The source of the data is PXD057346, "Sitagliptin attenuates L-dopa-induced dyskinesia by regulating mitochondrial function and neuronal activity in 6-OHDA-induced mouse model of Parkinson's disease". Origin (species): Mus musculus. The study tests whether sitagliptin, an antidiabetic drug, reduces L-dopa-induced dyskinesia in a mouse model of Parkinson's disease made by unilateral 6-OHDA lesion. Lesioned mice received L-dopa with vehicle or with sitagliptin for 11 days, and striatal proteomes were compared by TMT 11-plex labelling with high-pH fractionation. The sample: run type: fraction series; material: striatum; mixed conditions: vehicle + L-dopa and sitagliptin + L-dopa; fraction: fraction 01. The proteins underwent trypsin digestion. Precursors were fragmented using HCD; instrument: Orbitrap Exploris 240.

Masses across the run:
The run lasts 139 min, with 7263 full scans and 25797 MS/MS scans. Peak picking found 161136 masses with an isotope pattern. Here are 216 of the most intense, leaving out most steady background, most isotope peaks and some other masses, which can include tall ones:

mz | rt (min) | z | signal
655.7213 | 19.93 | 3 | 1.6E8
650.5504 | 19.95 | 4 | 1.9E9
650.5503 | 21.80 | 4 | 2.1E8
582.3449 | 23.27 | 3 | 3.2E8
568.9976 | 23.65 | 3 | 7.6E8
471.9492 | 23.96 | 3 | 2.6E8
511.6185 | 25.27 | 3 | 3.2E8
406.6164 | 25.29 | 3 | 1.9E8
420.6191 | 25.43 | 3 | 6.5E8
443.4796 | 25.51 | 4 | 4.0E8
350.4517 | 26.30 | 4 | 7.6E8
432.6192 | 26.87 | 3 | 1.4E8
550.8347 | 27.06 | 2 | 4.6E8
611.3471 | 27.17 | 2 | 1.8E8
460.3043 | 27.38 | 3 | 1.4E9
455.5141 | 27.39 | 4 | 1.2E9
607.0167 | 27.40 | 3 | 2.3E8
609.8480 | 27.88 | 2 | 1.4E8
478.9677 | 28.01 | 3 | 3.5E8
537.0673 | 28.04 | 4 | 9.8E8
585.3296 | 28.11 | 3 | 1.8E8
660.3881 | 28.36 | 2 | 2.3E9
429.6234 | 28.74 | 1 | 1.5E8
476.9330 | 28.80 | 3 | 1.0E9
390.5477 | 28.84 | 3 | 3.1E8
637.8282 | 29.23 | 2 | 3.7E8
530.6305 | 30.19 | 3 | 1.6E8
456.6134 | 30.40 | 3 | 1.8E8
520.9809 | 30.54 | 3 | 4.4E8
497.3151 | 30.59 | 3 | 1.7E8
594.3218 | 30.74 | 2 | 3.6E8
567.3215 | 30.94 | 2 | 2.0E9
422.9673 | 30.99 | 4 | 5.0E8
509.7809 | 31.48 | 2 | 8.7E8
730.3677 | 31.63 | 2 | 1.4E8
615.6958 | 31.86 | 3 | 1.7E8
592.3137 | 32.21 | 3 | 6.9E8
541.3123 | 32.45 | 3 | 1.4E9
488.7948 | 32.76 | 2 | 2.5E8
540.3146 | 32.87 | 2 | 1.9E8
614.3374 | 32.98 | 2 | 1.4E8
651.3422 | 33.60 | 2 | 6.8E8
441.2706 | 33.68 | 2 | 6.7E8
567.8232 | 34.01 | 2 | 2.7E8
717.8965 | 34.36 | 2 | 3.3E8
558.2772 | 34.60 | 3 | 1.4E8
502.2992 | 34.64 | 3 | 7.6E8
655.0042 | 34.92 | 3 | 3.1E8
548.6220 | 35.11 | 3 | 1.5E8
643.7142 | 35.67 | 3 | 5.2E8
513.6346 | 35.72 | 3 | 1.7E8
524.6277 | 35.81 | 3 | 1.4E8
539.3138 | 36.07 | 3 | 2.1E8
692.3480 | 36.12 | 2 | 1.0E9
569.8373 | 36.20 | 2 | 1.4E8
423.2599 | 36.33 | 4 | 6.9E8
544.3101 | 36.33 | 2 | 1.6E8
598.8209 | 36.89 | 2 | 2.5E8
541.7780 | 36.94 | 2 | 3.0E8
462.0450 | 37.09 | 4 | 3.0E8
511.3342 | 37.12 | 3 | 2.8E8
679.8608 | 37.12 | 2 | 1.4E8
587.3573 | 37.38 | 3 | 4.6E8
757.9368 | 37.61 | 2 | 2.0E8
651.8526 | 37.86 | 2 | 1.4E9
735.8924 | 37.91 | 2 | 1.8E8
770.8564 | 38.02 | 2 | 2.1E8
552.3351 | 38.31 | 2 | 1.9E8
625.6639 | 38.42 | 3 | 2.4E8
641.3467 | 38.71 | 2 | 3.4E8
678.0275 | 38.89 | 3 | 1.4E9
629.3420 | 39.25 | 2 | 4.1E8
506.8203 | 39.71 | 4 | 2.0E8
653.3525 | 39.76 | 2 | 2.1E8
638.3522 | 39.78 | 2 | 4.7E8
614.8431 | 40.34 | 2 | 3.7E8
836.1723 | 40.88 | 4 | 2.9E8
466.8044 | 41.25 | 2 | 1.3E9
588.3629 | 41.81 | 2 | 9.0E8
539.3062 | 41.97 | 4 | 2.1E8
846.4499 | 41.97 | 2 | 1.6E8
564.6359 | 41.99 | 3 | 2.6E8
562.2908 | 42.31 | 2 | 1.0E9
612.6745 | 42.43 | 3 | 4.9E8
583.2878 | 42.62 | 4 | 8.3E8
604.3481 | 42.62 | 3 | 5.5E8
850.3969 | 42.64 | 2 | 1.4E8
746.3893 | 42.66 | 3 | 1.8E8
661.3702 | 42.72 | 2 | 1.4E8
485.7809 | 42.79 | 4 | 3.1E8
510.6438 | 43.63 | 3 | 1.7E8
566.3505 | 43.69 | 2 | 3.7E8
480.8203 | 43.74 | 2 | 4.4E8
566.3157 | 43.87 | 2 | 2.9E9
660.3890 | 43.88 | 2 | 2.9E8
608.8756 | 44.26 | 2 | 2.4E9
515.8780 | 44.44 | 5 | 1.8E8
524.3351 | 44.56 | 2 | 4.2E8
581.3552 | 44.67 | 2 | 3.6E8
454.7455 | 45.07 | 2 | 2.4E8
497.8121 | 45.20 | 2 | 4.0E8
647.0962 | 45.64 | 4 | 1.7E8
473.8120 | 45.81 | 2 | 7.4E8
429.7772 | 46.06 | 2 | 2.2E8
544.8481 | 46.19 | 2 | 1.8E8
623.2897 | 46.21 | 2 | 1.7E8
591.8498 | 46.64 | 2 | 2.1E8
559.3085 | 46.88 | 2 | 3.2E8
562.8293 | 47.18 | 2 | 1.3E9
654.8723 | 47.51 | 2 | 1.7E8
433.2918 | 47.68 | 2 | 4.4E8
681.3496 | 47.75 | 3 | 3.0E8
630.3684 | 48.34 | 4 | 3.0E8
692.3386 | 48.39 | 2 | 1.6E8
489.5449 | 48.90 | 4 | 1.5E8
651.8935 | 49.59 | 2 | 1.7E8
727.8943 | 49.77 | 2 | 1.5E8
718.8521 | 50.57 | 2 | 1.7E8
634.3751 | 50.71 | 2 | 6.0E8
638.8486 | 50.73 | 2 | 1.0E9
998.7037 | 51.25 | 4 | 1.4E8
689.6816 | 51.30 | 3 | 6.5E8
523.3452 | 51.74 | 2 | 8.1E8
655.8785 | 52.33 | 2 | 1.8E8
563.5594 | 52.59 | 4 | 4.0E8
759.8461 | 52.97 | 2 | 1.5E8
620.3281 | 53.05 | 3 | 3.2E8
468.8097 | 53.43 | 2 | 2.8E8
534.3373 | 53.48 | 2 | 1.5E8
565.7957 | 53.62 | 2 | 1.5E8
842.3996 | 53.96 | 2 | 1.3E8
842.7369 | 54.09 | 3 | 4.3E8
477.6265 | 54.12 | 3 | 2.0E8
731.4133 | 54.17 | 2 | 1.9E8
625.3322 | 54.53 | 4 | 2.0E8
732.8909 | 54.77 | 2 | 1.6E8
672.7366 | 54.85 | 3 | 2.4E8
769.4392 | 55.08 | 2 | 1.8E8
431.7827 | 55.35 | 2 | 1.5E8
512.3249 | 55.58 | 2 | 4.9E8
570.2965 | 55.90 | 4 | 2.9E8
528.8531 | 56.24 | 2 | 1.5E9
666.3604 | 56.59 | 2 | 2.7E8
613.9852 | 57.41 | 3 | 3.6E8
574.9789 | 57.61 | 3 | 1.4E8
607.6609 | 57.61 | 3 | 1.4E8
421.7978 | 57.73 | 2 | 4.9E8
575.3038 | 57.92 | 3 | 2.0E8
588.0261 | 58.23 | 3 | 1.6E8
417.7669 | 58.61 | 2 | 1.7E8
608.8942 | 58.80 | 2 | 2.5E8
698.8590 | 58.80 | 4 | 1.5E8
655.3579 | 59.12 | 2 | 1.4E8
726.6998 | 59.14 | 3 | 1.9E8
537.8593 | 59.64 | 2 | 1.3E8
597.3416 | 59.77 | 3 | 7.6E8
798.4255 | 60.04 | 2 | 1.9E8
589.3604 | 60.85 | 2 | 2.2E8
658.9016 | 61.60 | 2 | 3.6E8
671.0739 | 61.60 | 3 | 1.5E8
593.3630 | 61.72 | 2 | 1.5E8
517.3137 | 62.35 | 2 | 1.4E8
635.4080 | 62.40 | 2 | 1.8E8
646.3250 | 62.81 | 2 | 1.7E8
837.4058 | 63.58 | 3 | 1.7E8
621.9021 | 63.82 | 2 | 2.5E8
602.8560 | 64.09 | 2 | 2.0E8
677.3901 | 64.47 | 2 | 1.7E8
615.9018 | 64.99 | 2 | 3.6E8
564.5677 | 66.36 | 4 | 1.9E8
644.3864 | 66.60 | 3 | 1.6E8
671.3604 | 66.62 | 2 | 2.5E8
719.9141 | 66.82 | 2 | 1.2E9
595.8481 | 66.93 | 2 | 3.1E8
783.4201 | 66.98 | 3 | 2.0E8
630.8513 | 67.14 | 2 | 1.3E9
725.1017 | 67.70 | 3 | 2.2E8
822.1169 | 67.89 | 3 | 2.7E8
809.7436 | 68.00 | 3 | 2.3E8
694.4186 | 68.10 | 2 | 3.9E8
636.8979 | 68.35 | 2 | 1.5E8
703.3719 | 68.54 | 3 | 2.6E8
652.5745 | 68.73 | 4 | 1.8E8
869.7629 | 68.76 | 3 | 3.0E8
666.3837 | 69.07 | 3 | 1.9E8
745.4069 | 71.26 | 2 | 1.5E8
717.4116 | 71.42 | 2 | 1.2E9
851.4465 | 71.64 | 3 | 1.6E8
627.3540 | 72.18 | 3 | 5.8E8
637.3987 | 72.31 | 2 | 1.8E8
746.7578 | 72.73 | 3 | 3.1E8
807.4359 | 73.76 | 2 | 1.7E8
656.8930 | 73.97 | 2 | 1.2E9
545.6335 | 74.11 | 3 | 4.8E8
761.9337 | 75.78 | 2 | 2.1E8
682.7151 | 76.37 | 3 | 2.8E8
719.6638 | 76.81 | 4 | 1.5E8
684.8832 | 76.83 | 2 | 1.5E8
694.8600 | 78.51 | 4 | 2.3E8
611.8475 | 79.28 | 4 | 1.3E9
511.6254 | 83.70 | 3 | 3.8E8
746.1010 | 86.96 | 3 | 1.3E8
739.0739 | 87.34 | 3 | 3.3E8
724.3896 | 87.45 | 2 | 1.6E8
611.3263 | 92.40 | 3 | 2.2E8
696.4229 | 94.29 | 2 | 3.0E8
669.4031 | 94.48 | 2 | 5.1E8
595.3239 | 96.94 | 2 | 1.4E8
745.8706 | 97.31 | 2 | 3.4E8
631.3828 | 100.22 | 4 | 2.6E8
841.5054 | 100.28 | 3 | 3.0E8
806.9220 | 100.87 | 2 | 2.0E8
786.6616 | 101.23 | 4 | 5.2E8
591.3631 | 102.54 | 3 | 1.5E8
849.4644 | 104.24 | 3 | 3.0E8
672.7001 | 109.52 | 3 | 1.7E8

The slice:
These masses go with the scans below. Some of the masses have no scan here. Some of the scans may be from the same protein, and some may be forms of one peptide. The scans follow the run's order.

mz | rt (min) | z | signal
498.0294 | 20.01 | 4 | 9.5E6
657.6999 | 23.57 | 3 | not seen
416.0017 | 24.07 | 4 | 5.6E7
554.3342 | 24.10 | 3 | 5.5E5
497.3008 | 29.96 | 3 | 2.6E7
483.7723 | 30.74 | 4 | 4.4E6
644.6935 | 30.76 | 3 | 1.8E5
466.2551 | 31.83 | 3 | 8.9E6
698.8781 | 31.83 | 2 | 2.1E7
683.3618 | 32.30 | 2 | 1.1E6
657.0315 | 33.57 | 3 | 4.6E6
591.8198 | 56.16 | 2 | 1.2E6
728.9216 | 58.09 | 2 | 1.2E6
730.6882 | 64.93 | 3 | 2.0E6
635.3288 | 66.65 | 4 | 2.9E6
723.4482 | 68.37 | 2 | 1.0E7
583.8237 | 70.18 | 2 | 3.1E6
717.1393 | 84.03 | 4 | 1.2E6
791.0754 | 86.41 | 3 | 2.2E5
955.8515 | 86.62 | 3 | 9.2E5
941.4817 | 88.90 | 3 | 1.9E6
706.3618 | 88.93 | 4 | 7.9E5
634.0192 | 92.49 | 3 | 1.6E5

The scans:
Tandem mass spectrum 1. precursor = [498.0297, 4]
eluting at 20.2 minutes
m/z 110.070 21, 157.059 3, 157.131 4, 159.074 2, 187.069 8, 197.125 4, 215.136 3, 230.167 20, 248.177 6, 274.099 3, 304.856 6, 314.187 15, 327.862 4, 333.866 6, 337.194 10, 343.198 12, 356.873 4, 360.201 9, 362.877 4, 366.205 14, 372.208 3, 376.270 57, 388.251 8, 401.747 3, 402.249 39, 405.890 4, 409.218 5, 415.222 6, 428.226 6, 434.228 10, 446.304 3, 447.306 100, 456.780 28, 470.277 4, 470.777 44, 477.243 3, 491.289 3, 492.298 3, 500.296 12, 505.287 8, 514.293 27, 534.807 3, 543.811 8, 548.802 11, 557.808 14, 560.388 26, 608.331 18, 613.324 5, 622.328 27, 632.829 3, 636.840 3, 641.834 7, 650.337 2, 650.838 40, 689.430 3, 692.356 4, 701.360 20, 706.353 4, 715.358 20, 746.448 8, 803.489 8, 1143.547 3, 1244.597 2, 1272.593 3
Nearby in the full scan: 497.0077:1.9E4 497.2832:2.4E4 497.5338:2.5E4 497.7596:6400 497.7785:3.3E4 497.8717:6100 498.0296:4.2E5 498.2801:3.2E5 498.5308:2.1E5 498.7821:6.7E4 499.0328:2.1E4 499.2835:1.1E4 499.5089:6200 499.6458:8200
Top candidate: (tmt)-K(tmt)SEHSSEGELAK(tmt) [99%]
Source protein: Basigin (Bsg, P18572)
Assignments: 447.306 = y2+, 376.270 = y1+, 470.777 = b4++, 650.838 = b8++, 402.249 = b3++, 514.293 = b5++, 622.328 = b7++, 560.388 = y3+, 110.070 = immonium H, 715.358 = b9++, 230.167 = intact tag, 314.187 = b4+++, 557.808 = b6++, 343.198 = b5+++, 548.802 = b6-H2O++, 434.228 = b8+++, 746.448 = y5+, 187.069 = EG internal, 803.489 = b3+, 505.287 = b5-H2O++, 641.834 = b8-H2O++, 415.222 = b7+++, 613.324 = b7-H2O++, 706.353 = b9-H2O++, 689.430 = y4+, 477.243 = b9+++, 372.208 = b6+++, 274.099 = SEG internal, 159.074 = EG-CO internal

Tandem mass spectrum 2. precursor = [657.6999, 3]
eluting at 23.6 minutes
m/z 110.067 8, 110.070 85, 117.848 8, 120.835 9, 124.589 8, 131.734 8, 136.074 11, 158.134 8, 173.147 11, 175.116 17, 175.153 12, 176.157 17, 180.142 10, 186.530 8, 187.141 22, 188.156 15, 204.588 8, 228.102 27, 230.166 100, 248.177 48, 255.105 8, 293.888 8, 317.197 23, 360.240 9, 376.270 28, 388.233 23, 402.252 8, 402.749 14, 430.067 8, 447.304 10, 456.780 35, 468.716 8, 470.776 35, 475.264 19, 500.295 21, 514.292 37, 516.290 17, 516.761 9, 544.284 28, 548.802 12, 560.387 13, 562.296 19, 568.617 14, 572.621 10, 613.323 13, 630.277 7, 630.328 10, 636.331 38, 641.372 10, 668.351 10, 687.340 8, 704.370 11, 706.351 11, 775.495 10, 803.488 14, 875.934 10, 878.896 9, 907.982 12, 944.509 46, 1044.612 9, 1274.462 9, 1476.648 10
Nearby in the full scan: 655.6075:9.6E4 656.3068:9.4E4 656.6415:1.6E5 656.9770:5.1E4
Against scan 1, the neutral mass is about 18.01 Da lighter. Recurring here: scan 1's b3+, b3++, b4++, b5++, y1+, y2+ and y3+. Shifted by that mass, divided by the ion's charge: scan 1's b6++ to 548.802, b7++ to 613.323, b9++ to 706.351.
Top candidate: (tmt)-K(tmt)SEHSS(-h2o)EGELAK(tmt) [85%]; else other [15%]
Source protein: Basigin (Bsg, P18572)
Assignments: 230.166 = intact tag, 110.070 = immonium H, 944.509 = y7+, 514.292 = b5++, 470.776 = b4++, 376.270 = y1+, 803.488 = b3+, 560.387 = y3+, 613.323 = b7++, 548.802 = b6++, 706.351 = b9++, 775.495 = a3+, 447.304 = y2+, 402.252 = b3++

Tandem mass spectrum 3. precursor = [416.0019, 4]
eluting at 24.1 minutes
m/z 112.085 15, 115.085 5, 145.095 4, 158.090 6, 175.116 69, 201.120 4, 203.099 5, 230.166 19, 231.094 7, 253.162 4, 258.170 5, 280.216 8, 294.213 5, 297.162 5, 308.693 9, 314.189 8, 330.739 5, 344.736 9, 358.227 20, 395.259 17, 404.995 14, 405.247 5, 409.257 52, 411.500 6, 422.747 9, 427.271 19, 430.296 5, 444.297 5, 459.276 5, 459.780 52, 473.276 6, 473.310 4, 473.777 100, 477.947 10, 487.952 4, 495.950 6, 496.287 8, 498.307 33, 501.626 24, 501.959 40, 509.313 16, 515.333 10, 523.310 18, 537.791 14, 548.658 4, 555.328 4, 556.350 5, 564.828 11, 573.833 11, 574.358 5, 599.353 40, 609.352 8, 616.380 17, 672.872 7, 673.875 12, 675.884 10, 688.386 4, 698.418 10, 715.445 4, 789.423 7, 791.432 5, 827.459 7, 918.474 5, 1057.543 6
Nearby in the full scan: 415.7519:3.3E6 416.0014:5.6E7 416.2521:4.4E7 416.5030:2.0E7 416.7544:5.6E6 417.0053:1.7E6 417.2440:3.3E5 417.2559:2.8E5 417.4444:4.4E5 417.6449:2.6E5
Top candidate: (tmt)-K(tmt)TEEVTALRR [99%]
Source protein: Kinesin-like protein KIF21A (Kif21a, Q9QXL2)
Assignments: 473.777 = b4++, 175.116 = y1+, 409.257 = b3++, 599.353 = y5-NH3+, 498.307 = y4-NH3+, 358.227 = y6++, 230.166 = intact tag, 427.271 = y3-NH3+, 523.310 = b5++, 616.380 = y5+, 112.085 = immonium R-NH3, 537.791 = y9++, 564.828 = b6-H2O++, 573.833 = b6++, 515.333 = y4+, 698.418 = y6-NH3+, 308.693 = y5++, 422.747 = y7++, 344.736 = b2++, 609.352 = b7++, 314.189 = y2-NH3+, 827.459 = y7-NH3+, 231.094 = TE internal, 158.090 = y1-NH3+, 1057.543 = y9-NH3+, 411.500 = parent-H2O++++, 294.213 = b1++, 444.297 = y3+, 203.099 = TE-CO internal, 258.170 = y4++, 201.120 = VT internal, 715.445 = y6+

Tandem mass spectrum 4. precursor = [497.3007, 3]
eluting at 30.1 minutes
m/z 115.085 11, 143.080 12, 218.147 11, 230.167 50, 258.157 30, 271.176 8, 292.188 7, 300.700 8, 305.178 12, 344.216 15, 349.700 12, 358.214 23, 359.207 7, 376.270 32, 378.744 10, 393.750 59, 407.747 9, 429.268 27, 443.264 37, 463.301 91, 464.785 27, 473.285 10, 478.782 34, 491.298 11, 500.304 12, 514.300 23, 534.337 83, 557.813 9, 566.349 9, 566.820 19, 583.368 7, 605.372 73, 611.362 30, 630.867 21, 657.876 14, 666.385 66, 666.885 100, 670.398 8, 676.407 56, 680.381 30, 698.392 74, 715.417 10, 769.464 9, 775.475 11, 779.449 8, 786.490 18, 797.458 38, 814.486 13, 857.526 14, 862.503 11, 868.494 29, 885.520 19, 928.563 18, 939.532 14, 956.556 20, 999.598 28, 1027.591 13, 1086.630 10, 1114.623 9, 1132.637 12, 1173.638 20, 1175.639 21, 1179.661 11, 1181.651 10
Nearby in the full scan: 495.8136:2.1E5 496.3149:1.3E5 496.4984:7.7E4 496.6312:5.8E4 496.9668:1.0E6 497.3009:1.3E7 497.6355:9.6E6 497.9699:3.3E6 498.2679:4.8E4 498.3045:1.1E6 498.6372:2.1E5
Top candidate: (tmt)-ERISVAAASK(tmt) [99%]
Source protein: Proteasome subunit beta type-5 (Psmb5, O55234)
Assignments: 463.301 = y2+, 534.337 = y3+, 698.392 = b4-NH3+, 605.372 = y4+, 676.407 = y5+, 230.167 = intact tag, 797.458 = b5-NH3+, 443.264 = b6++, 478.782 = b7++, 376.270 = y1+, 611.362 = b3-NH3+, 258.157 = b2++, 868.494 = b6-NH3+, 999.598 = a8+, 358.214 = b4++, 514.300 = b8++, 956.556 = b7+, 885.520 = b6+, 928.563 = a7+, 786.490 = a5+, 939.532 = b7-NH3+, 857.526 = a6+, 1027.591 = b8+, 814.486 = b5+, 349.700 = b4-NH3++, 143.080 = AA internal, 862.503 = y7+, 115.085 = AA-CO internal, 491.298 = parent-H2O+++, 775.475 = y6+, 1086.630 = a9+, 715.417 = b4+, 566.349 = y9++, 1114.623 = b9+, 407.747 = b5++, 557.813 = b9++, 359.207 = b1+

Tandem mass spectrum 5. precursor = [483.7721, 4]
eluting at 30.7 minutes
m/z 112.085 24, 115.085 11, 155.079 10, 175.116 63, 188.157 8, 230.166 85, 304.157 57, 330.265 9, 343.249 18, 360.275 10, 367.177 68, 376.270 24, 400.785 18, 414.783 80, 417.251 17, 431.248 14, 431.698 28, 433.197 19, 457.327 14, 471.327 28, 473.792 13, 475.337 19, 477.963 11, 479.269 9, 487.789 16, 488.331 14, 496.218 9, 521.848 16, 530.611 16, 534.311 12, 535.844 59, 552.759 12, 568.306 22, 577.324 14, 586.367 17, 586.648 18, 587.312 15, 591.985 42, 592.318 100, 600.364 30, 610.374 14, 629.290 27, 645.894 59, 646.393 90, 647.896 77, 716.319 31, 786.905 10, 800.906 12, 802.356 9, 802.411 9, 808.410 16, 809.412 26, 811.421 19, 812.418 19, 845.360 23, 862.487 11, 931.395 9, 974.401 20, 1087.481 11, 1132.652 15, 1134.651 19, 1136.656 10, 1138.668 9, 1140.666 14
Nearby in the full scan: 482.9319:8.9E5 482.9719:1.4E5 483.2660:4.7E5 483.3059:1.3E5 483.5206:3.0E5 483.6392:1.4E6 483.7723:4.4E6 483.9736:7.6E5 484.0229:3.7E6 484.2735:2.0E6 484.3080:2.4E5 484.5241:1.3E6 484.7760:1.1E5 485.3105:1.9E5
Top candidate: (tmt)-LQK(tmt)LEESGREER [99%]
Source protein: Kinesin-like protein KIF21A (Kif21a, Q9QXL2)
Assignments: 230.166 = intact tag, 414.783 = b3++, 367.177 = y6++, 175.116 = y1+, 535.844 = b5++, 304.157 = y2+, 716.319 = y6-NH3+, 600.364 = b6++, 471.327 = b4++, 431.698 = y7++, 629.290 = y5-NH3+, 112.085 = immonium R-NH3, 845.360 = y7-NH3+, 974.401 = y8-NH3+, 433.197 = y3+, 343.249 = b1+, 530.611 = y11+++, 552.759 = y9++, 1087.481 = y9-NH3+, 786.905 = y11-NH3++, 479.269 = parent-H2O++++, 496.218 = y8++

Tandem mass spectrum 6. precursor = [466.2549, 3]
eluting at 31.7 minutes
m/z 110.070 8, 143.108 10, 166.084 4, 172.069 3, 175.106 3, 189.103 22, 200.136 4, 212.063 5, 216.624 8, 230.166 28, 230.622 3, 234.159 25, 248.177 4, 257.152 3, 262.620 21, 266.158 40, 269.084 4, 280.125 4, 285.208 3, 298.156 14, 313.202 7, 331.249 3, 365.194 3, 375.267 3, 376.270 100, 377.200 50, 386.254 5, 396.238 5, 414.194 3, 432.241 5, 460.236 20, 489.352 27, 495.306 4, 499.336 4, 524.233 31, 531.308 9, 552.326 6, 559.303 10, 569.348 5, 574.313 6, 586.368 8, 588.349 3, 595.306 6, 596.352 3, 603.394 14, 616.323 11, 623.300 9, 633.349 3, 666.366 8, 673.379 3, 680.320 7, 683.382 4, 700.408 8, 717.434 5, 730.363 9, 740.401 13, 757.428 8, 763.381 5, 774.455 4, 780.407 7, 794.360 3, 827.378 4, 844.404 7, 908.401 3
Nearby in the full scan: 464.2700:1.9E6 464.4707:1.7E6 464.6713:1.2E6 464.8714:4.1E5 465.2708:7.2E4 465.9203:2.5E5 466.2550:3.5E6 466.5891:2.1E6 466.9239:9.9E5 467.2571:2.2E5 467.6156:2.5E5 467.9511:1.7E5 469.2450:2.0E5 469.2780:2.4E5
Top candidate: (tmt)-M(ox)M(ox)VGNNLK(tmt) [99%]
Source protein: Calcineurin subunit B type 1 (Ppp3r1, Q63810) (or a close relative)
Assignments: 376.270 = y1+, 377.200 = b1+, 524.233 = b2+, 230.166 = intact tag, 489.352 = y2+, 460.236 = b2-CH4SO+, 603.394 = y3+, 616.323 = b4-CH4SO+, 559.303 = b3-CH4SO+, 623.300 = b3+, 730.363 = b5-CH4SO+, 757.428 = y5-NH3+, 586.368 = y3-NH3+, 700.408 = y4-NH3+, 844.404 = b6-CH4SO+, 680.320 = b4+, 595.306 = a3+, 717.434 = y4+, 774.455 = y5+, 794.360 = b5+, 172.069 = GN internal, 908.401 = b6+

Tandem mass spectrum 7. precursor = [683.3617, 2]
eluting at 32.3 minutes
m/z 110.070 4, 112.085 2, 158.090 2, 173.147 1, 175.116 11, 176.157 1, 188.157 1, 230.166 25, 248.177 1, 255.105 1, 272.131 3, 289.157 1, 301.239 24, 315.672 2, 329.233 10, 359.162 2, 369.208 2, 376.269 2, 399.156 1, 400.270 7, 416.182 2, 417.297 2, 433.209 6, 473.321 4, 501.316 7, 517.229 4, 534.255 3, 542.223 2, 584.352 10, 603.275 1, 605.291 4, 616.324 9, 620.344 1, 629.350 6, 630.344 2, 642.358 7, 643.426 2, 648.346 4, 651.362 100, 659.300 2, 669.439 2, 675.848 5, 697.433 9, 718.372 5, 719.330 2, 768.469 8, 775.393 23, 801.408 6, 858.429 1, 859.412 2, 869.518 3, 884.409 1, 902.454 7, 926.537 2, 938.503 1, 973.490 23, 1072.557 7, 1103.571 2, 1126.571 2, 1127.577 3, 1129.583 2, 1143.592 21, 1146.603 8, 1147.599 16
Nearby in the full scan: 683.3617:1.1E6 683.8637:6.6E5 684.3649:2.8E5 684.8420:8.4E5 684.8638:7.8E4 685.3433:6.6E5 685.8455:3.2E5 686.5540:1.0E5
Top candidate: (tmt)-VATM(ox)LATGSNR [99%]
Source protein: Growth hormone-inducible transmembrane protein (Ghitm, Q91VC9)
Assignments: 651.362 = parent-CH4SO++, 230.166 = intact tag, 301.239 = a1+, 973.490 = y10-CH4SO+, 175.116 = y1+, 584.352 = b4-CH4SO+, 329.233 = b1+, 697.433 = b5-CH4SO+, 768.469 = b6-CH4SO+, 501.316 = b3+, 902.454 = y9-CH4SO+, 400.270 = b2+, 433.209 = y4+, 801.408 = y8-CH4SO+, 718.372 = y7+, 473.321 = a3+, 605.291 = y6+, 648.346 = b4+, 517.229 = y5-NH3+, 534.255 = y5+, 272.131 = y2-NH3+, 869.518 = b7-CH4SO+, 112.085 = immonium R-NH3, 158.090 = y1-NH3+, 630.344 = b4-H2O+, 926.537 = b8-CH4SO+, 416.182 = y4-NH3+, 359.162 = y3-NH3+, 289.157 = y2+

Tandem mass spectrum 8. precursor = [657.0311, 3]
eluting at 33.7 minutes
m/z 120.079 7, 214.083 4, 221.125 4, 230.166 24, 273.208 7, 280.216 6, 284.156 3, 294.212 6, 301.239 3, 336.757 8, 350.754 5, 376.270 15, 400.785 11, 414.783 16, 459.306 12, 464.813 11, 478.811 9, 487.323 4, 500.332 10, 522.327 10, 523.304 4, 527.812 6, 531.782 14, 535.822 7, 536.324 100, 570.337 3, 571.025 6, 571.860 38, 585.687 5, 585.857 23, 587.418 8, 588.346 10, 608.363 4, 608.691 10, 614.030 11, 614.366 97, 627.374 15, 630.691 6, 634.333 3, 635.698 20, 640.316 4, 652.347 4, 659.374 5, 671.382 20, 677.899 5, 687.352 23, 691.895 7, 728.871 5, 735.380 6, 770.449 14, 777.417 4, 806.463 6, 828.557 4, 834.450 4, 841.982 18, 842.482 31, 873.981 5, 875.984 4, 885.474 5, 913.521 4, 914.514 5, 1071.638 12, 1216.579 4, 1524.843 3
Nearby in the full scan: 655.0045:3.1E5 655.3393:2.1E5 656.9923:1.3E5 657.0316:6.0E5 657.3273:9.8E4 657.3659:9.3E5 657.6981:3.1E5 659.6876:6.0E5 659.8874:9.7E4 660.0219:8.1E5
Top candidate: (tmt)-K(tmt)LQQDVM(ox)EM(ox)K(tmt) [99%]
Source protein: Kinesin-like protein KIF21A (Kif21a, Q9QXL2)
Assignments: 536.324 = b5++, 230.166 = intact tag, 585.857 = b6++, 635.698 = parent-CH4SO+++, 414.783 = b3++, 376.270 = y1+, 1071.638 = b5+, 459.306 = y2-CH4SO+, 588.346 = y3-CH4SO+, 478.811 = b4++, 587.418 = b1+, 735.380 = y4-CH4SO+, 294.212 = b1++, 527.812 = b5-NH3++, 659.374 = b7++, 350.754 = b2++, 652.347 = y3+, 828.557 = b3+, 834.450 = y5-CH4SO+, 523.304 = y2+, 634.333 = y3-H2O+

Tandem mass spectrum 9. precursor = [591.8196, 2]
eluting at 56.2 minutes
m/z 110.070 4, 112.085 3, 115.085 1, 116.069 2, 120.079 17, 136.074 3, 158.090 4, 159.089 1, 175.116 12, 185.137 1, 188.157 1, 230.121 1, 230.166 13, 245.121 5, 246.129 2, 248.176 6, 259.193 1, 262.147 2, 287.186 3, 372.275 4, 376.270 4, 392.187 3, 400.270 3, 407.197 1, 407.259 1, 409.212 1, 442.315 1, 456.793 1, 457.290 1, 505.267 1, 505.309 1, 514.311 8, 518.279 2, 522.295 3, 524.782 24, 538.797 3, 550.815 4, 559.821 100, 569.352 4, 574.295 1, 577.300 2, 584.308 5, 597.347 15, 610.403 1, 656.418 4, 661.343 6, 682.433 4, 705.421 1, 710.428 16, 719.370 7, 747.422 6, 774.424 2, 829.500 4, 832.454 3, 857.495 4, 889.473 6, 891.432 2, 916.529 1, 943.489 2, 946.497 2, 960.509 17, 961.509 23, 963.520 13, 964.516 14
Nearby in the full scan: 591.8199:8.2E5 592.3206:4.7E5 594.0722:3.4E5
Top candidate: (tmt)-GLGGM(ox)LFSR [99%]
Source protein: Phospholipase DDHD1 (Ddhd1, Q80YA3)
Assignments: 559.821 = parent-CH4SO++, 120.079 = immonium F, 710.428 = b6-CH4SO+, 597.347 = b5-CH4SO+, 230.166 = intact tag, 175.116 = y1+, 514.311 = b4+, 719.370 = y7-CH4SO+, 661.343 = b5+, 245.121 = y2-NH3+, 857.495 = b7-CH4SO+, 158.090 = y1-NH3+, 372.275 = a2+, 392.187 = y7++, 287.186 = b1+, 522.295 = y4+, 400.270 = b2+, 832.454 = y8-CH4SO+, 112.085 = immonium R-NH3, 262.147 = y2+, 774.424 = b6+, 409.212 = y3+, 457.290 = b3+, 259.193 = a1+, 505.267 = y4-NH3+

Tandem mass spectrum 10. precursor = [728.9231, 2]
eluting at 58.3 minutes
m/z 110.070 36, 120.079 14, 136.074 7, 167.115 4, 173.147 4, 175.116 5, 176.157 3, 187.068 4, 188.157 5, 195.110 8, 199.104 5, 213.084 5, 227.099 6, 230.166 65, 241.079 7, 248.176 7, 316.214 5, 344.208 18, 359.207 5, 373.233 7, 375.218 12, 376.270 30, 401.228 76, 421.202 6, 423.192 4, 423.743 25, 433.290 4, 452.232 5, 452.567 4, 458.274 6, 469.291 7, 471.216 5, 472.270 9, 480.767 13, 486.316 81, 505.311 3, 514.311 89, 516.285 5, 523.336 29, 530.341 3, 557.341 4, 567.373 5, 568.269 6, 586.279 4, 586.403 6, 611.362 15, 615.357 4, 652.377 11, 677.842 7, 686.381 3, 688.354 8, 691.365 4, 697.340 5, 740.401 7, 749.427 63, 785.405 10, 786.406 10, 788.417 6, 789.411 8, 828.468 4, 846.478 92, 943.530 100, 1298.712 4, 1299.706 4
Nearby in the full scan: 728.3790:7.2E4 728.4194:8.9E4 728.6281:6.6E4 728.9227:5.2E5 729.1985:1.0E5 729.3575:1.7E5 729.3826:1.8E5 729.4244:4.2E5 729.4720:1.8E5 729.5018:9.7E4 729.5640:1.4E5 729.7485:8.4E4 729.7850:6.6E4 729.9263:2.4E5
Top candidate: (tmt)-NGLPPPEFK(tmt) [99%]
Source protein: Kinesin-like protein KIF21A (Kif21a, Q9QXL2)
Assignments: 943.530 = y6+, 846.478 = y5+, 514.311 = b3+, 486.316 = a3+, 401.228 = b2+, 230.166 = intact tag, 749.427 = y4+, 376.270 = y1+, 523.336 = y2+, 423.743 = y5++, 344.208 = b1+, 611.362 = b4+, 120.079 = immonium F, 375.218 = y4++, 652.377 = y3+, 472.270 = y6++, 195.110 = PP internal, 373.233 = a2+, 227.099 = PE internal, 568.269 = PPPEF internal, 421.202 = PPPE internal, 199.104 = PE-CO internal, 471.216 = PPEF internal, 316.214 = a1+, 167.115 = PP-CO internal, 828.468 = y5-H2O+

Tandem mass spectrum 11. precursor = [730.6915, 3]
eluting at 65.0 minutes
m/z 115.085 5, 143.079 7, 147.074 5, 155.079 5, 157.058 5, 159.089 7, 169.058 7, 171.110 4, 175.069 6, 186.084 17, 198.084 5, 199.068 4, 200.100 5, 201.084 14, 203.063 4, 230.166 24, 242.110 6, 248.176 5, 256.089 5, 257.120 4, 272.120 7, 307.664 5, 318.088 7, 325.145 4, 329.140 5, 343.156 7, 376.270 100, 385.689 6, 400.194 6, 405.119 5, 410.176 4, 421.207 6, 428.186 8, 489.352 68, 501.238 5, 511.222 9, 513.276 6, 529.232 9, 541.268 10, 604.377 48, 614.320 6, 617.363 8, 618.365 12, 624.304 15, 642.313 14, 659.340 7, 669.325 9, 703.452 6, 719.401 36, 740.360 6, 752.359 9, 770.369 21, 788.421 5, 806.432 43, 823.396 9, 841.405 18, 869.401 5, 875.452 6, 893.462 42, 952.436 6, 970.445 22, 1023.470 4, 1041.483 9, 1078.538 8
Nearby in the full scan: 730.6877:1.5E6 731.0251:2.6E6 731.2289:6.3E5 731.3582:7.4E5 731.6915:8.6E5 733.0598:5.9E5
Top candidate: TPGSWLQAEAAGQSSDDIK(tmt) [99%]
Source protein: WAS/WASL-interacting protein family member 3 (Wipf3, P0C7L0)
Assignments: 376.270 = y1+, 489.352 = y2+, 604.377 = y3+, 806.432 = y5+, 893.462 = y6+, 719.401 = y4+, 230.166 = intact tag, 970.445 = b9+, 770.369 = b7+, 841.405 = b8+, 186.084 = GQ internal, 624.304 = b6-H2O+, 201.084 = AE internal, 642.313 = b6+, 541.268 = PGSWL internal, 1041.483 = b10+, 752.359 = b7-H2O+, 669.325 = PGSWLQ internal, 511.222 = b5-H2O+, 529.232 = b5+, 823.396 = b8-H2O+, 428.186 = PGSW internal, 1078.538 = y8+, 159.089 = immonium W, 143.079 = AA internal, 272.120 = AEA internal, 343.156 = b4+, 318.088 = SDD internal, 875.452 = y6-H2O+, 614.320 = a6+, 242.110 = PGS internal, 175.069 = SS internal, 952.436 = b9-H2O+, 200.100 = QA internal, 155.079 = PG internal, 501.238 = a5+, 147.074 = SS-CO internal, 329.140 = QAE internal, 157.058 = SS-H2O internal, 788.421 = y5-H2O+, 405.119 = SSDD internal, 115.085 = AA-CO internal, 257.120 = AGQ internal, 1023.470 = b10-H2O+, 325.145 = b4-H2O+, 171.110 = a2+, 203.063 = SD internal

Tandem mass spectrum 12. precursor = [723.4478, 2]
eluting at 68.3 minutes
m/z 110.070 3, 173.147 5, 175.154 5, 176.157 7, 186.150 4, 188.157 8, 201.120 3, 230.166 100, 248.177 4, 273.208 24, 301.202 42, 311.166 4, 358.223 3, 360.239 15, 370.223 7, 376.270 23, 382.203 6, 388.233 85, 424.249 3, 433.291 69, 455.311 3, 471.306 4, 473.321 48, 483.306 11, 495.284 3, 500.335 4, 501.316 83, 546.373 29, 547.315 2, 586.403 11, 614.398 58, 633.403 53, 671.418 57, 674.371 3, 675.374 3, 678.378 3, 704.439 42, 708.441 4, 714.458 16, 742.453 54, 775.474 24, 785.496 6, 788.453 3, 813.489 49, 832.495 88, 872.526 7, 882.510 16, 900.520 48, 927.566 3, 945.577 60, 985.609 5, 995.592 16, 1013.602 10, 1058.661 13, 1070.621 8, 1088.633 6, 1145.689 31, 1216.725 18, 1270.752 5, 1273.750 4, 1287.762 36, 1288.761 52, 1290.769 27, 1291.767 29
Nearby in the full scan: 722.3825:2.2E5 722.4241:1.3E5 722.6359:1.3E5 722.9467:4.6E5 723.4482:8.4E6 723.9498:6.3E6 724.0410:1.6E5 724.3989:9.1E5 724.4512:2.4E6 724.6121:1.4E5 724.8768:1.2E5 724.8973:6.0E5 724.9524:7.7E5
Top candidate: (tmt)-ASILGAASIGK(tmt) [99%]
Source protein: Phospholipase DDHD1 (Ddhd1, Q80YA3)
Assignments: 230.166 = intact tag, 832.495 = y7+, 388.233 = b2+, 501.316 = b3+, 433.291 = y2+, 945.577 = y8+, 614.398 = b4+, 671.418 = b5+, 742.453 = b6+, 633.403 = y4+, 813.489 = b7+, 900.520 = b8+, 473.321 = a3+, 704.439 = y5+, 301.202 = b1+, 1145.689 = y10+, 546.373 = y3+, 775.474 = y6+, 273.208 = a1+, 376.270 = y1+, 995.592 = b9-H2O+, 714.458 = a6+, 882.510 = b8-H2O+, 360.239 = a2+, 1058.661 = y9+, 483.306 = b3-H2O+, 586.403 = a4+, 1013.602 = b9+, 1070.621 = b10+, 872.526 = a8+, 370.223 = b2-H2O+, 785.496 = a7+, 985.609 = a9+, 201.120 = SI internal, 927.566 = y8-H2O+

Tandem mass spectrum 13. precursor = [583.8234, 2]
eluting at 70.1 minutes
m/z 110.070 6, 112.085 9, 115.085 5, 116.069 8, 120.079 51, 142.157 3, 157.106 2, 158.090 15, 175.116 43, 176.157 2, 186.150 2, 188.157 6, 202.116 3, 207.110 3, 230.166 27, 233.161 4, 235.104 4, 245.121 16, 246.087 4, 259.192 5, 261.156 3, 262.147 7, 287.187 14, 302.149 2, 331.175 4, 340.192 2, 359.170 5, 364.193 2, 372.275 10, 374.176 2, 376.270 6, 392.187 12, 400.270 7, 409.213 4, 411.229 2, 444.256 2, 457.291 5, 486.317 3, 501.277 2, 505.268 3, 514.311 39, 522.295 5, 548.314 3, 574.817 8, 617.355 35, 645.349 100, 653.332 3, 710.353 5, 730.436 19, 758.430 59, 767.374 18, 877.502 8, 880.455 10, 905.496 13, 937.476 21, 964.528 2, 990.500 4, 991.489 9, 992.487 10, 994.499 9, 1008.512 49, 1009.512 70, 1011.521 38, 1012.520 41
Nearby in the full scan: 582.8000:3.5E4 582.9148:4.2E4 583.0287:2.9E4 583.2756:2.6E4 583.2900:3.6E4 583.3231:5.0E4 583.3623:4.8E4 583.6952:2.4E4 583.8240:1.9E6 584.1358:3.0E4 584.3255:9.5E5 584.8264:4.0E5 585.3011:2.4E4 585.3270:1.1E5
Against scan 9, this peptide measures about 15.99 Da lighter. The peaks in common include that scan's b1+, b2+, b3+, b4+, y1+, y2+, y3+ and y4+. Shifted by that mass: scan 9's b5+ to 645.349, b6+ to 758.430.
Top candidate: (tmt)-GLGGMLFSR [99%]
Source protein: Phospholipase DDHD1 (Ddhd1, Q80YA3)
Assignments: 645.349 = b5+, 758.430 = b6+, 120.079 = immonium F, 175.116 = y1+, 514.311 = b4+, 617.355 = a5+, 230.166 = intact tag, 730.436 = a6+, 767.374 = y7+, 245.121 = y2-NH3+, 158.090 = y1-NH3+, 287.187 = b1+, 905.496 = b7+, 392.187 = y3-NH3+, 372.275 = a2+, 880.455 = y8+, 112.085 = immonium R-NH3, 877.502 = a7+, 574.817 = parent-H2O++, 262.147 = y2+, 400.270 = b2+, 359.170 = LGGM internal, 457.291 = b3+, 710.353 = y6+, 522.295 = y4+, 259.192 = a1+, 409.213 = y3+, 246.087 = GGM internal, 235.104 = FS internal, 233.161 = LF-CO internal, 505.268 = y4-NH3+, 653.332 = y5+, 207.110 = FS-CO internal, 486.317 = a4+, 261.156 = LF internal, 157.106 = y1-H2O+, 302.149 = GML internal

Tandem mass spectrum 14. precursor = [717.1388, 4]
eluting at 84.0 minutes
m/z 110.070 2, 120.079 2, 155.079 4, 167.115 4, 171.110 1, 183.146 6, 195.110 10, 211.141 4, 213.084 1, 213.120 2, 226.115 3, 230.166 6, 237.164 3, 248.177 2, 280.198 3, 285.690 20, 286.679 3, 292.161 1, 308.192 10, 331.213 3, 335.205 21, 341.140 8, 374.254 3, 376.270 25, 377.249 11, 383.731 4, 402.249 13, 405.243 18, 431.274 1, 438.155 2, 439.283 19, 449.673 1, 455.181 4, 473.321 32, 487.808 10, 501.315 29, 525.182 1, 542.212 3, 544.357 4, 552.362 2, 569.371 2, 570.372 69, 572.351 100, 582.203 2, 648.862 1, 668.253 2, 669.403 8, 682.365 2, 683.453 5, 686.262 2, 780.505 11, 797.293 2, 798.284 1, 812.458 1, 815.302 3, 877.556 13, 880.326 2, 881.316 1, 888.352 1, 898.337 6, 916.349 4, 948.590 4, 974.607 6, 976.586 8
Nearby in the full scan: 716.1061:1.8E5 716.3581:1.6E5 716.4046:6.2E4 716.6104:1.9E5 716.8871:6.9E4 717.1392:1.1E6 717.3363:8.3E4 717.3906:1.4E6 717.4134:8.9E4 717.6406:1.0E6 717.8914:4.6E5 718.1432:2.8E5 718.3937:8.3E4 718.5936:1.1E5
Top candidate: (tmt)-TAVAPPPLPGANN(deam)SGSETPPPLPPK(tmt) [45%]; else (tmt)-TAVAPPPLPGAN(deam)NSGSETPPPLPPK(tmt) [45%]
Source protein: WAS/WASL-interacting protein family member 3 (Wipf3, P0C7L0)
Assignments for the first candidate: 572.351 = b4+, 570.372 = y3+, 473.321 = y2+, 501.315 = b3+, 376.270 = y1+, 285.690 = y3++, 439.283 = y6++, 405.243 = PPPL internal, 402.249 = b2+, 877.556 = y6+, 780.505 = y5+, 195.110 = PP internal, 308.192 = PPL internal, 487.808 = y7++, 976.586 = b8+, 669.403 = b5+, 974.607 = y7+, 230.166 = intact tag, 183.146 = PL-CO internal, 683.453 = y4+, 155.079 = PG internal, 455.181 = PGANN(deam) internal, 167.115 = PP-CO internal, 211.141 = PL internal, 948.590 = a8+, 544.357 = a4+, 226.115 = PGA internal, 331.213 = b1+, 542.212 = PGANN(deam)S internal, 237.164 = y2++, 374.254 = a2+, 552.362 = y3-H2O+, 292.161 = PPP internal, 171.110 = AV internal

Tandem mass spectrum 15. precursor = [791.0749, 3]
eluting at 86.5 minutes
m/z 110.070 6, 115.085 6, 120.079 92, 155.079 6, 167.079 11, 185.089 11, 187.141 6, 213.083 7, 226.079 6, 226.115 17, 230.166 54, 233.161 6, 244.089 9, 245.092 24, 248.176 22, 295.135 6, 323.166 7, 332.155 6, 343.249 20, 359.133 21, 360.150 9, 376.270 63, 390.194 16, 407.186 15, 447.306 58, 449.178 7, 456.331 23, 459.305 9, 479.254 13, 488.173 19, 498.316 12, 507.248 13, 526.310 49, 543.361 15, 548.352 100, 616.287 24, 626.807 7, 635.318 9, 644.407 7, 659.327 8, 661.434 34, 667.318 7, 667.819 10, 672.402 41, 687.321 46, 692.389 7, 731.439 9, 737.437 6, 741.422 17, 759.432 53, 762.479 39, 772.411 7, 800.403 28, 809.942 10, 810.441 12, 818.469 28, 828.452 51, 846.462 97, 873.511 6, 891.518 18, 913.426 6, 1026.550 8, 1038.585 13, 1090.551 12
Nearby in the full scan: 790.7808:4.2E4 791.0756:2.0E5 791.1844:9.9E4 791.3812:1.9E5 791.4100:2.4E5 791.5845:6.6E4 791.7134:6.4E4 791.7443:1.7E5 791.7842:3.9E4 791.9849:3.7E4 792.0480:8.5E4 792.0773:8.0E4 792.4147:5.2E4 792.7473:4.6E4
Top candidate: (tmt)-LISESSPM(ox)NEFETLTAK(tmt) [99%]
Source protein: Kinesin-like protein KIF21A (Kif21a, Q9QXL2)
Assignments: 548.352 = y3+, 846.462 = b6+, 120.079 = immonium F, 376.270 = y1+, 447.306 = y2+, 230.166 = intact tag, 759.432 = b5+, 828.452 = b6-H2O+, 672.402 = b4+, 762.479 = y5+, 661.434 = y4+, 818.469 = a6+, 245.092 = PM(ox) internal, 456.331 = b2+, 359.133 = PM(ox)N internal, 343.249 = b1+, 488.173 = PM(ox)NE internal, 891.518 = y6+, 741.422 = b5-H2O+, 543.361 = b3+, 1038.585 = y7+, 1090.551 = b8+, 185.089 = SP internal, 167.079 = SP-H2O internal, 731.439 = a5+, 244.089 = NE internal, 1026.550 = b8-CH4SO+, 644.407 = y4-NH3+, 873.511 = y6-H2O+, 226.079 = NE-H2O internal

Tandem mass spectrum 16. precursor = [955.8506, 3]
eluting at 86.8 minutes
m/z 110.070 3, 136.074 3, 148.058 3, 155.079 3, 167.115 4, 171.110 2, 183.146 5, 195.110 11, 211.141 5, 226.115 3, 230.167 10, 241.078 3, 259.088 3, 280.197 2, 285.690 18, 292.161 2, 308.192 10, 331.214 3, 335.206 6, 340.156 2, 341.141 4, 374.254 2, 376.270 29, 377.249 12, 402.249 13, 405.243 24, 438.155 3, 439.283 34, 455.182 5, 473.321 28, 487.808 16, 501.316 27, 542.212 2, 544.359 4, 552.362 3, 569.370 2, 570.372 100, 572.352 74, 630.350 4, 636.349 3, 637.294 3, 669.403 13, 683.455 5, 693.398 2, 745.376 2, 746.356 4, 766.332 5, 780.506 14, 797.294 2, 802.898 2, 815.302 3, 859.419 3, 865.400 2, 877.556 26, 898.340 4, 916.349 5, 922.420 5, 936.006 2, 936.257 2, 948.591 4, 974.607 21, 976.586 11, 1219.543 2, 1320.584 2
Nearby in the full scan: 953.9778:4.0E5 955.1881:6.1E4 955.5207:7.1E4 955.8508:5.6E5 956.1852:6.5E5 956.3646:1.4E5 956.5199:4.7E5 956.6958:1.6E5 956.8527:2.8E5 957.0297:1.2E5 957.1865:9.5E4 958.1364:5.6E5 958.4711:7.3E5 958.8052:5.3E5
Top candidate: (tmt)-TAVAPPPLPGANN(deam)SGSETPPPLPPK(tmt) [45%]; else (tmt)-TAVAPPPLPGAN(deam)NSGSETPPPLPPK(tmt) [40%]
Source protein: WAS/WASL-interacting protein family member 3 (Wipf3, P0C7L0)
Assignments for the first candidate: 570.372 = y3+, 572.352 = b4+, 439.283 = y6++, 376.270 = y1+, 473.321 = y2+, 501.316 = b3+, 877.556 = y6+, 405.243 = PPPL internal, 974.607 = y7+, 285.690 = y3++, 487.808 = y7++, 780.506 = y5+, 669.403 = b5+, 402.249 = b2+, 195.110 = PP internal, 976.586 = b8+, 308.192 = PPL internal, 230.167 = intact tag, 455.182 = PGANN(deam) internal, 183.146 = PL-CO internal, 683.455 = y4+, 211.141 = PL internal, 948.591 = a8+, 167.115 = PP-CO internal, 544.359 = a4+, 155.079 = PG internal, 226.115 = PGA internal, 552.362 = y3-H2O+, 331.214 = b1+, 292.161 = PPP internal, 171.110 = AV internal, 542.212 = PGANN(deam)S internal, 340.156 = PGAN internal, 374.254 = a2+

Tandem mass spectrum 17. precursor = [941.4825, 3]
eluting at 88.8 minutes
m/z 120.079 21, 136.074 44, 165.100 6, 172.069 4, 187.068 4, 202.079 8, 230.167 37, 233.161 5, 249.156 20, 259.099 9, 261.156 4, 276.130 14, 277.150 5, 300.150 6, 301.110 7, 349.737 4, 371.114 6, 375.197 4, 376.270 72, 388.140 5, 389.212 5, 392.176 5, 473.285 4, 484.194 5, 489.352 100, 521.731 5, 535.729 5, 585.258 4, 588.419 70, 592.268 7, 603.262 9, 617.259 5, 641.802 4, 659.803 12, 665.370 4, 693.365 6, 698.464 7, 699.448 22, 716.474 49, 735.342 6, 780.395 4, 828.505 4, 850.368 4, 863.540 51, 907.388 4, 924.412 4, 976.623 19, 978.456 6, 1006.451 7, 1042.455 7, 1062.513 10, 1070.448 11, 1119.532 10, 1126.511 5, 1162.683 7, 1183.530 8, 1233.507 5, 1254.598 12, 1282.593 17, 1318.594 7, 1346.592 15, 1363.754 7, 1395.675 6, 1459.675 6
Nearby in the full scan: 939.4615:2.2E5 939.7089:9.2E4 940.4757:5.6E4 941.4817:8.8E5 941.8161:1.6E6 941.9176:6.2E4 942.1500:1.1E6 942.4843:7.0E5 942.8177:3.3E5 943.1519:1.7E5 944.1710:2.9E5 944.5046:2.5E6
Top candidate: IYDM(ox)DK(tmt)DGYISNGELFQVLK(tmt) [99%]
Source protein: Calcineurin subunit B type 1 (Ppp3r1, Q63810)
Assignments: 489.352 = y2+, 376.270 = y1+, 588.419 = y3+, 863.540 = y5+, 716.474 = y4+, 136.074 = immonium Y, 230.167 = intact tag, 699.448 = y4-NH3+, 120.079 = immonium F, 249.156 = a2+, 976.623 = y6+, 1282.593 = b9-CH4SO+, 1346.592 = b9+, 276.130 = FQ internal, 1062.513 = b7-CH4SO+, 1119.532 = b8-CH4SO+, 259.099 = SNG internal, 202.079 = SN internal, 1183.530 = b8+, 1162.683 = y8+, 1318.594 = a9+, 698.464 = y4-H2O+, 301.110 = NGE internal, 592.268 = b8++, 1363.754 = y10+, 1395.675 = b10-CH4SO+, 1459.675 = b10+, 300.150 = GEL internal, 735.342 = DM(ox)DK(tmt) internal, 693.365 = K(tmt)DGY internal, 392.176 = b3+, 1126.511 = b7+, 277.150 = b2+, 233.161 = LF-CO internal, 388.140 = SNGE internal, 389.212 = LFQ internal, 172.069 = NG internal, 473.285 = DK(tmt) internal, 187.068 = GE internal, 375.197 = FQV internal, 261.156 = LF internal

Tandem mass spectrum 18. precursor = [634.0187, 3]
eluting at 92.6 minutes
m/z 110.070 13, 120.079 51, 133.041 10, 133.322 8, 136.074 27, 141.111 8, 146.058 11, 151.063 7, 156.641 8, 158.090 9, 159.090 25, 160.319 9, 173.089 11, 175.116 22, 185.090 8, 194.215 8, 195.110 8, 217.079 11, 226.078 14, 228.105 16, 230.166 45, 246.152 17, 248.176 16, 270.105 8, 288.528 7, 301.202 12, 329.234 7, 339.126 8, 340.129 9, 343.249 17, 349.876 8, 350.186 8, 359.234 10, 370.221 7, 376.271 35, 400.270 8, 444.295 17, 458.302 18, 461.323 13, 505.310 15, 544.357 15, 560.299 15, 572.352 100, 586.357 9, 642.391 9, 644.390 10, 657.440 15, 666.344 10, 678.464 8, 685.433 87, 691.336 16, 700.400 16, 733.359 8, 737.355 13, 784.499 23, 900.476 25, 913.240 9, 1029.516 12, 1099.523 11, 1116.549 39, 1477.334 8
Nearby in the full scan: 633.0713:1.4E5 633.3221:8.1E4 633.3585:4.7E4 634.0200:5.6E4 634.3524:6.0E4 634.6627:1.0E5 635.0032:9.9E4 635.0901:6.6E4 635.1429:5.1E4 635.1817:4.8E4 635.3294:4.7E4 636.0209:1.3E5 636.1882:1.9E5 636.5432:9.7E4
Top candidate: (tmt)-ITQLVSEQ(deam)ANQVLAR [85%]; else (tmt)-ITQLVSEQAN(deam)QVLAR [10%]
Positional isomers that this scan does not fully resolve.
Source protein: Kinesin-like protein KIF21A (Kif21a, Q9QXL2)
Assignments for the first candidate: 572.352 = b3+, 685.433 = b4+, 230.166 = intact tag, 1116.549 = y10+, 900.476 = y8+, 784.499 = b5+, 175.116 = y1+, 458.302 = y4+, 246.152 = y2+, 343.249 = b1+, 444.295 = b2+, 700.400 = y6+, 544.357 = a3+, 657.440 = a4+, 1029.516 = y9+, 1099.523 = y10-NH3+, 217.079 = SE internal, 359.234 = y3+, 586.357 = y5+, 158.090 = y1-NH3+

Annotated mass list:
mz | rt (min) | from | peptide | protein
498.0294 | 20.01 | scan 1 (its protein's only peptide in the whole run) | (tmt)-K(tmt)SEHSSEGELAK(tmt) | Bsg (rests on one peptide)
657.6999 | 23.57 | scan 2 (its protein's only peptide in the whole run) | (tmt)-K(tmt)SEHSS(-h2o)EGELAK(tmt) | Bsg (rests on one peptide)
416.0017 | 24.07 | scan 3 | (tmt)-K(tmt)TEEVTALRR | Kif21a
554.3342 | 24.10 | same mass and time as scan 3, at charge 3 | (tmt)-K(tmt)TEEVTALRR | Kif21a
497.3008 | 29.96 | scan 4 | (tmt)-ERISVAAASK(tmt) | Psmb5
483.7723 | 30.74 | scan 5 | (tmt)-LQK(tmt)LEESGREER | Kif21a
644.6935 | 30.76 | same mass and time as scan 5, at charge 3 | (tmt)-LQK(tmt)LEESGREER | Kif21a
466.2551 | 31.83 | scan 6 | (tmt)-M(ox)M(ox)VGNNLK(tmt) | Ppp3r1 (or a close relative)
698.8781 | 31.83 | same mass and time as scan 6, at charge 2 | (tmt)-M(ox)M(ox)VGNNLK(tmt) | Ppp3r1 (or a close relative)
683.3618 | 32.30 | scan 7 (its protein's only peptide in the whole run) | (tmt)-VATM(ox)LATGSNR | Ghitm (rests on one peptide)
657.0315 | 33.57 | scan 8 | (tmt)-K(tmt)LQQDVM(ox)EM(ox)K(tmt) | Kif21a
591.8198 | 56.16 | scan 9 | (tmt)-GLGGM(ox)LFSR | Ddhd1
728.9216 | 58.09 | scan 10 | (tmt)-NGLPPPEFK(tmt) | Kif21a
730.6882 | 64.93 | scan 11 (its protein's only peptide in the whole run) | TPGSWLQAEAAGQSSDDIK(tmt) | Wipf3 (rests on one peptide)
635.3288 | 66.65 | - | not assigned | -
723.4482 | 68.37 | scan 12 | (tmt)-ASILGAASIGK(tmt) | Ddhd1
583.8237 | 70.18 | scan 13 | (tmt)-GLGGMLFSR | Ddhd1
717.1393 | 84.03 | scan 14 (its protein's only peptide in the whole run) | (tmt)-TAVAPPPLPGANN(deam)SGSETPPPLPPK(tmt) (uncertain) | Wipf3 (rests on one peptide)
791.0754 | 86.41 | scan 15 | (tmt)-LISESSPM(ox)NEFETLTAK(tmt) | Kif21a
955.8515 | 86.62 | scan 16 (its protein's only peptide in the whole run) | (tmt)-TAVAPPPLPGANN(deam)SGSETPPPLPPK(tmt) (uncertain) | Wipf3 (rests on one peptide)
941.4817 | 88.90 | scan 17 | IYDM(ox)DK(tmt)DGYISNGELFQVLK(tmt) | Ppp3r1
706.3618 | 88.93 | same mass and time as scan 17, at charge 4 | IYDM(ox)DK(tmt)DGYISNGELFQVLK(tmt) | Ppp3r1
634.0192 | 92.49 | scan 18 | (tmt)-ITQLVSEQ(deam)ANQVLAR (site uncertain) | Kif21a

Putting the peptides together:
- Scans 3, 5, 8, 10, 15 and 18: 6 peptides of Kinesin-like protein KIF21A (Kif21a, Q9QXL2). These scans cover residues 135-143, 253-269, 453-467, 559-570, 760-769 and 828-837 of its 1672 residues.
- Scans 6 and 17: 2 peptides of Calcineurin subunit B type 1 (Ppp3r1, Q63810). These scans cover residues 98-125 of its 170 residues. 1 of the peptides could also come from a close relative.
- Scans 9, 12 and 13: 2 peptides of Phospholipase DDHD1 (Ddhd1, Q80YA3). These scans cover residues 392-411 of its 547 residues.
- Scans 11, 14 and 16: 2 peptides of WAS/WASL-interacting protein family member 3 (Wipf3, P0C7L0). These scans cover residues 321-345 and 453-471 of its 485 residues.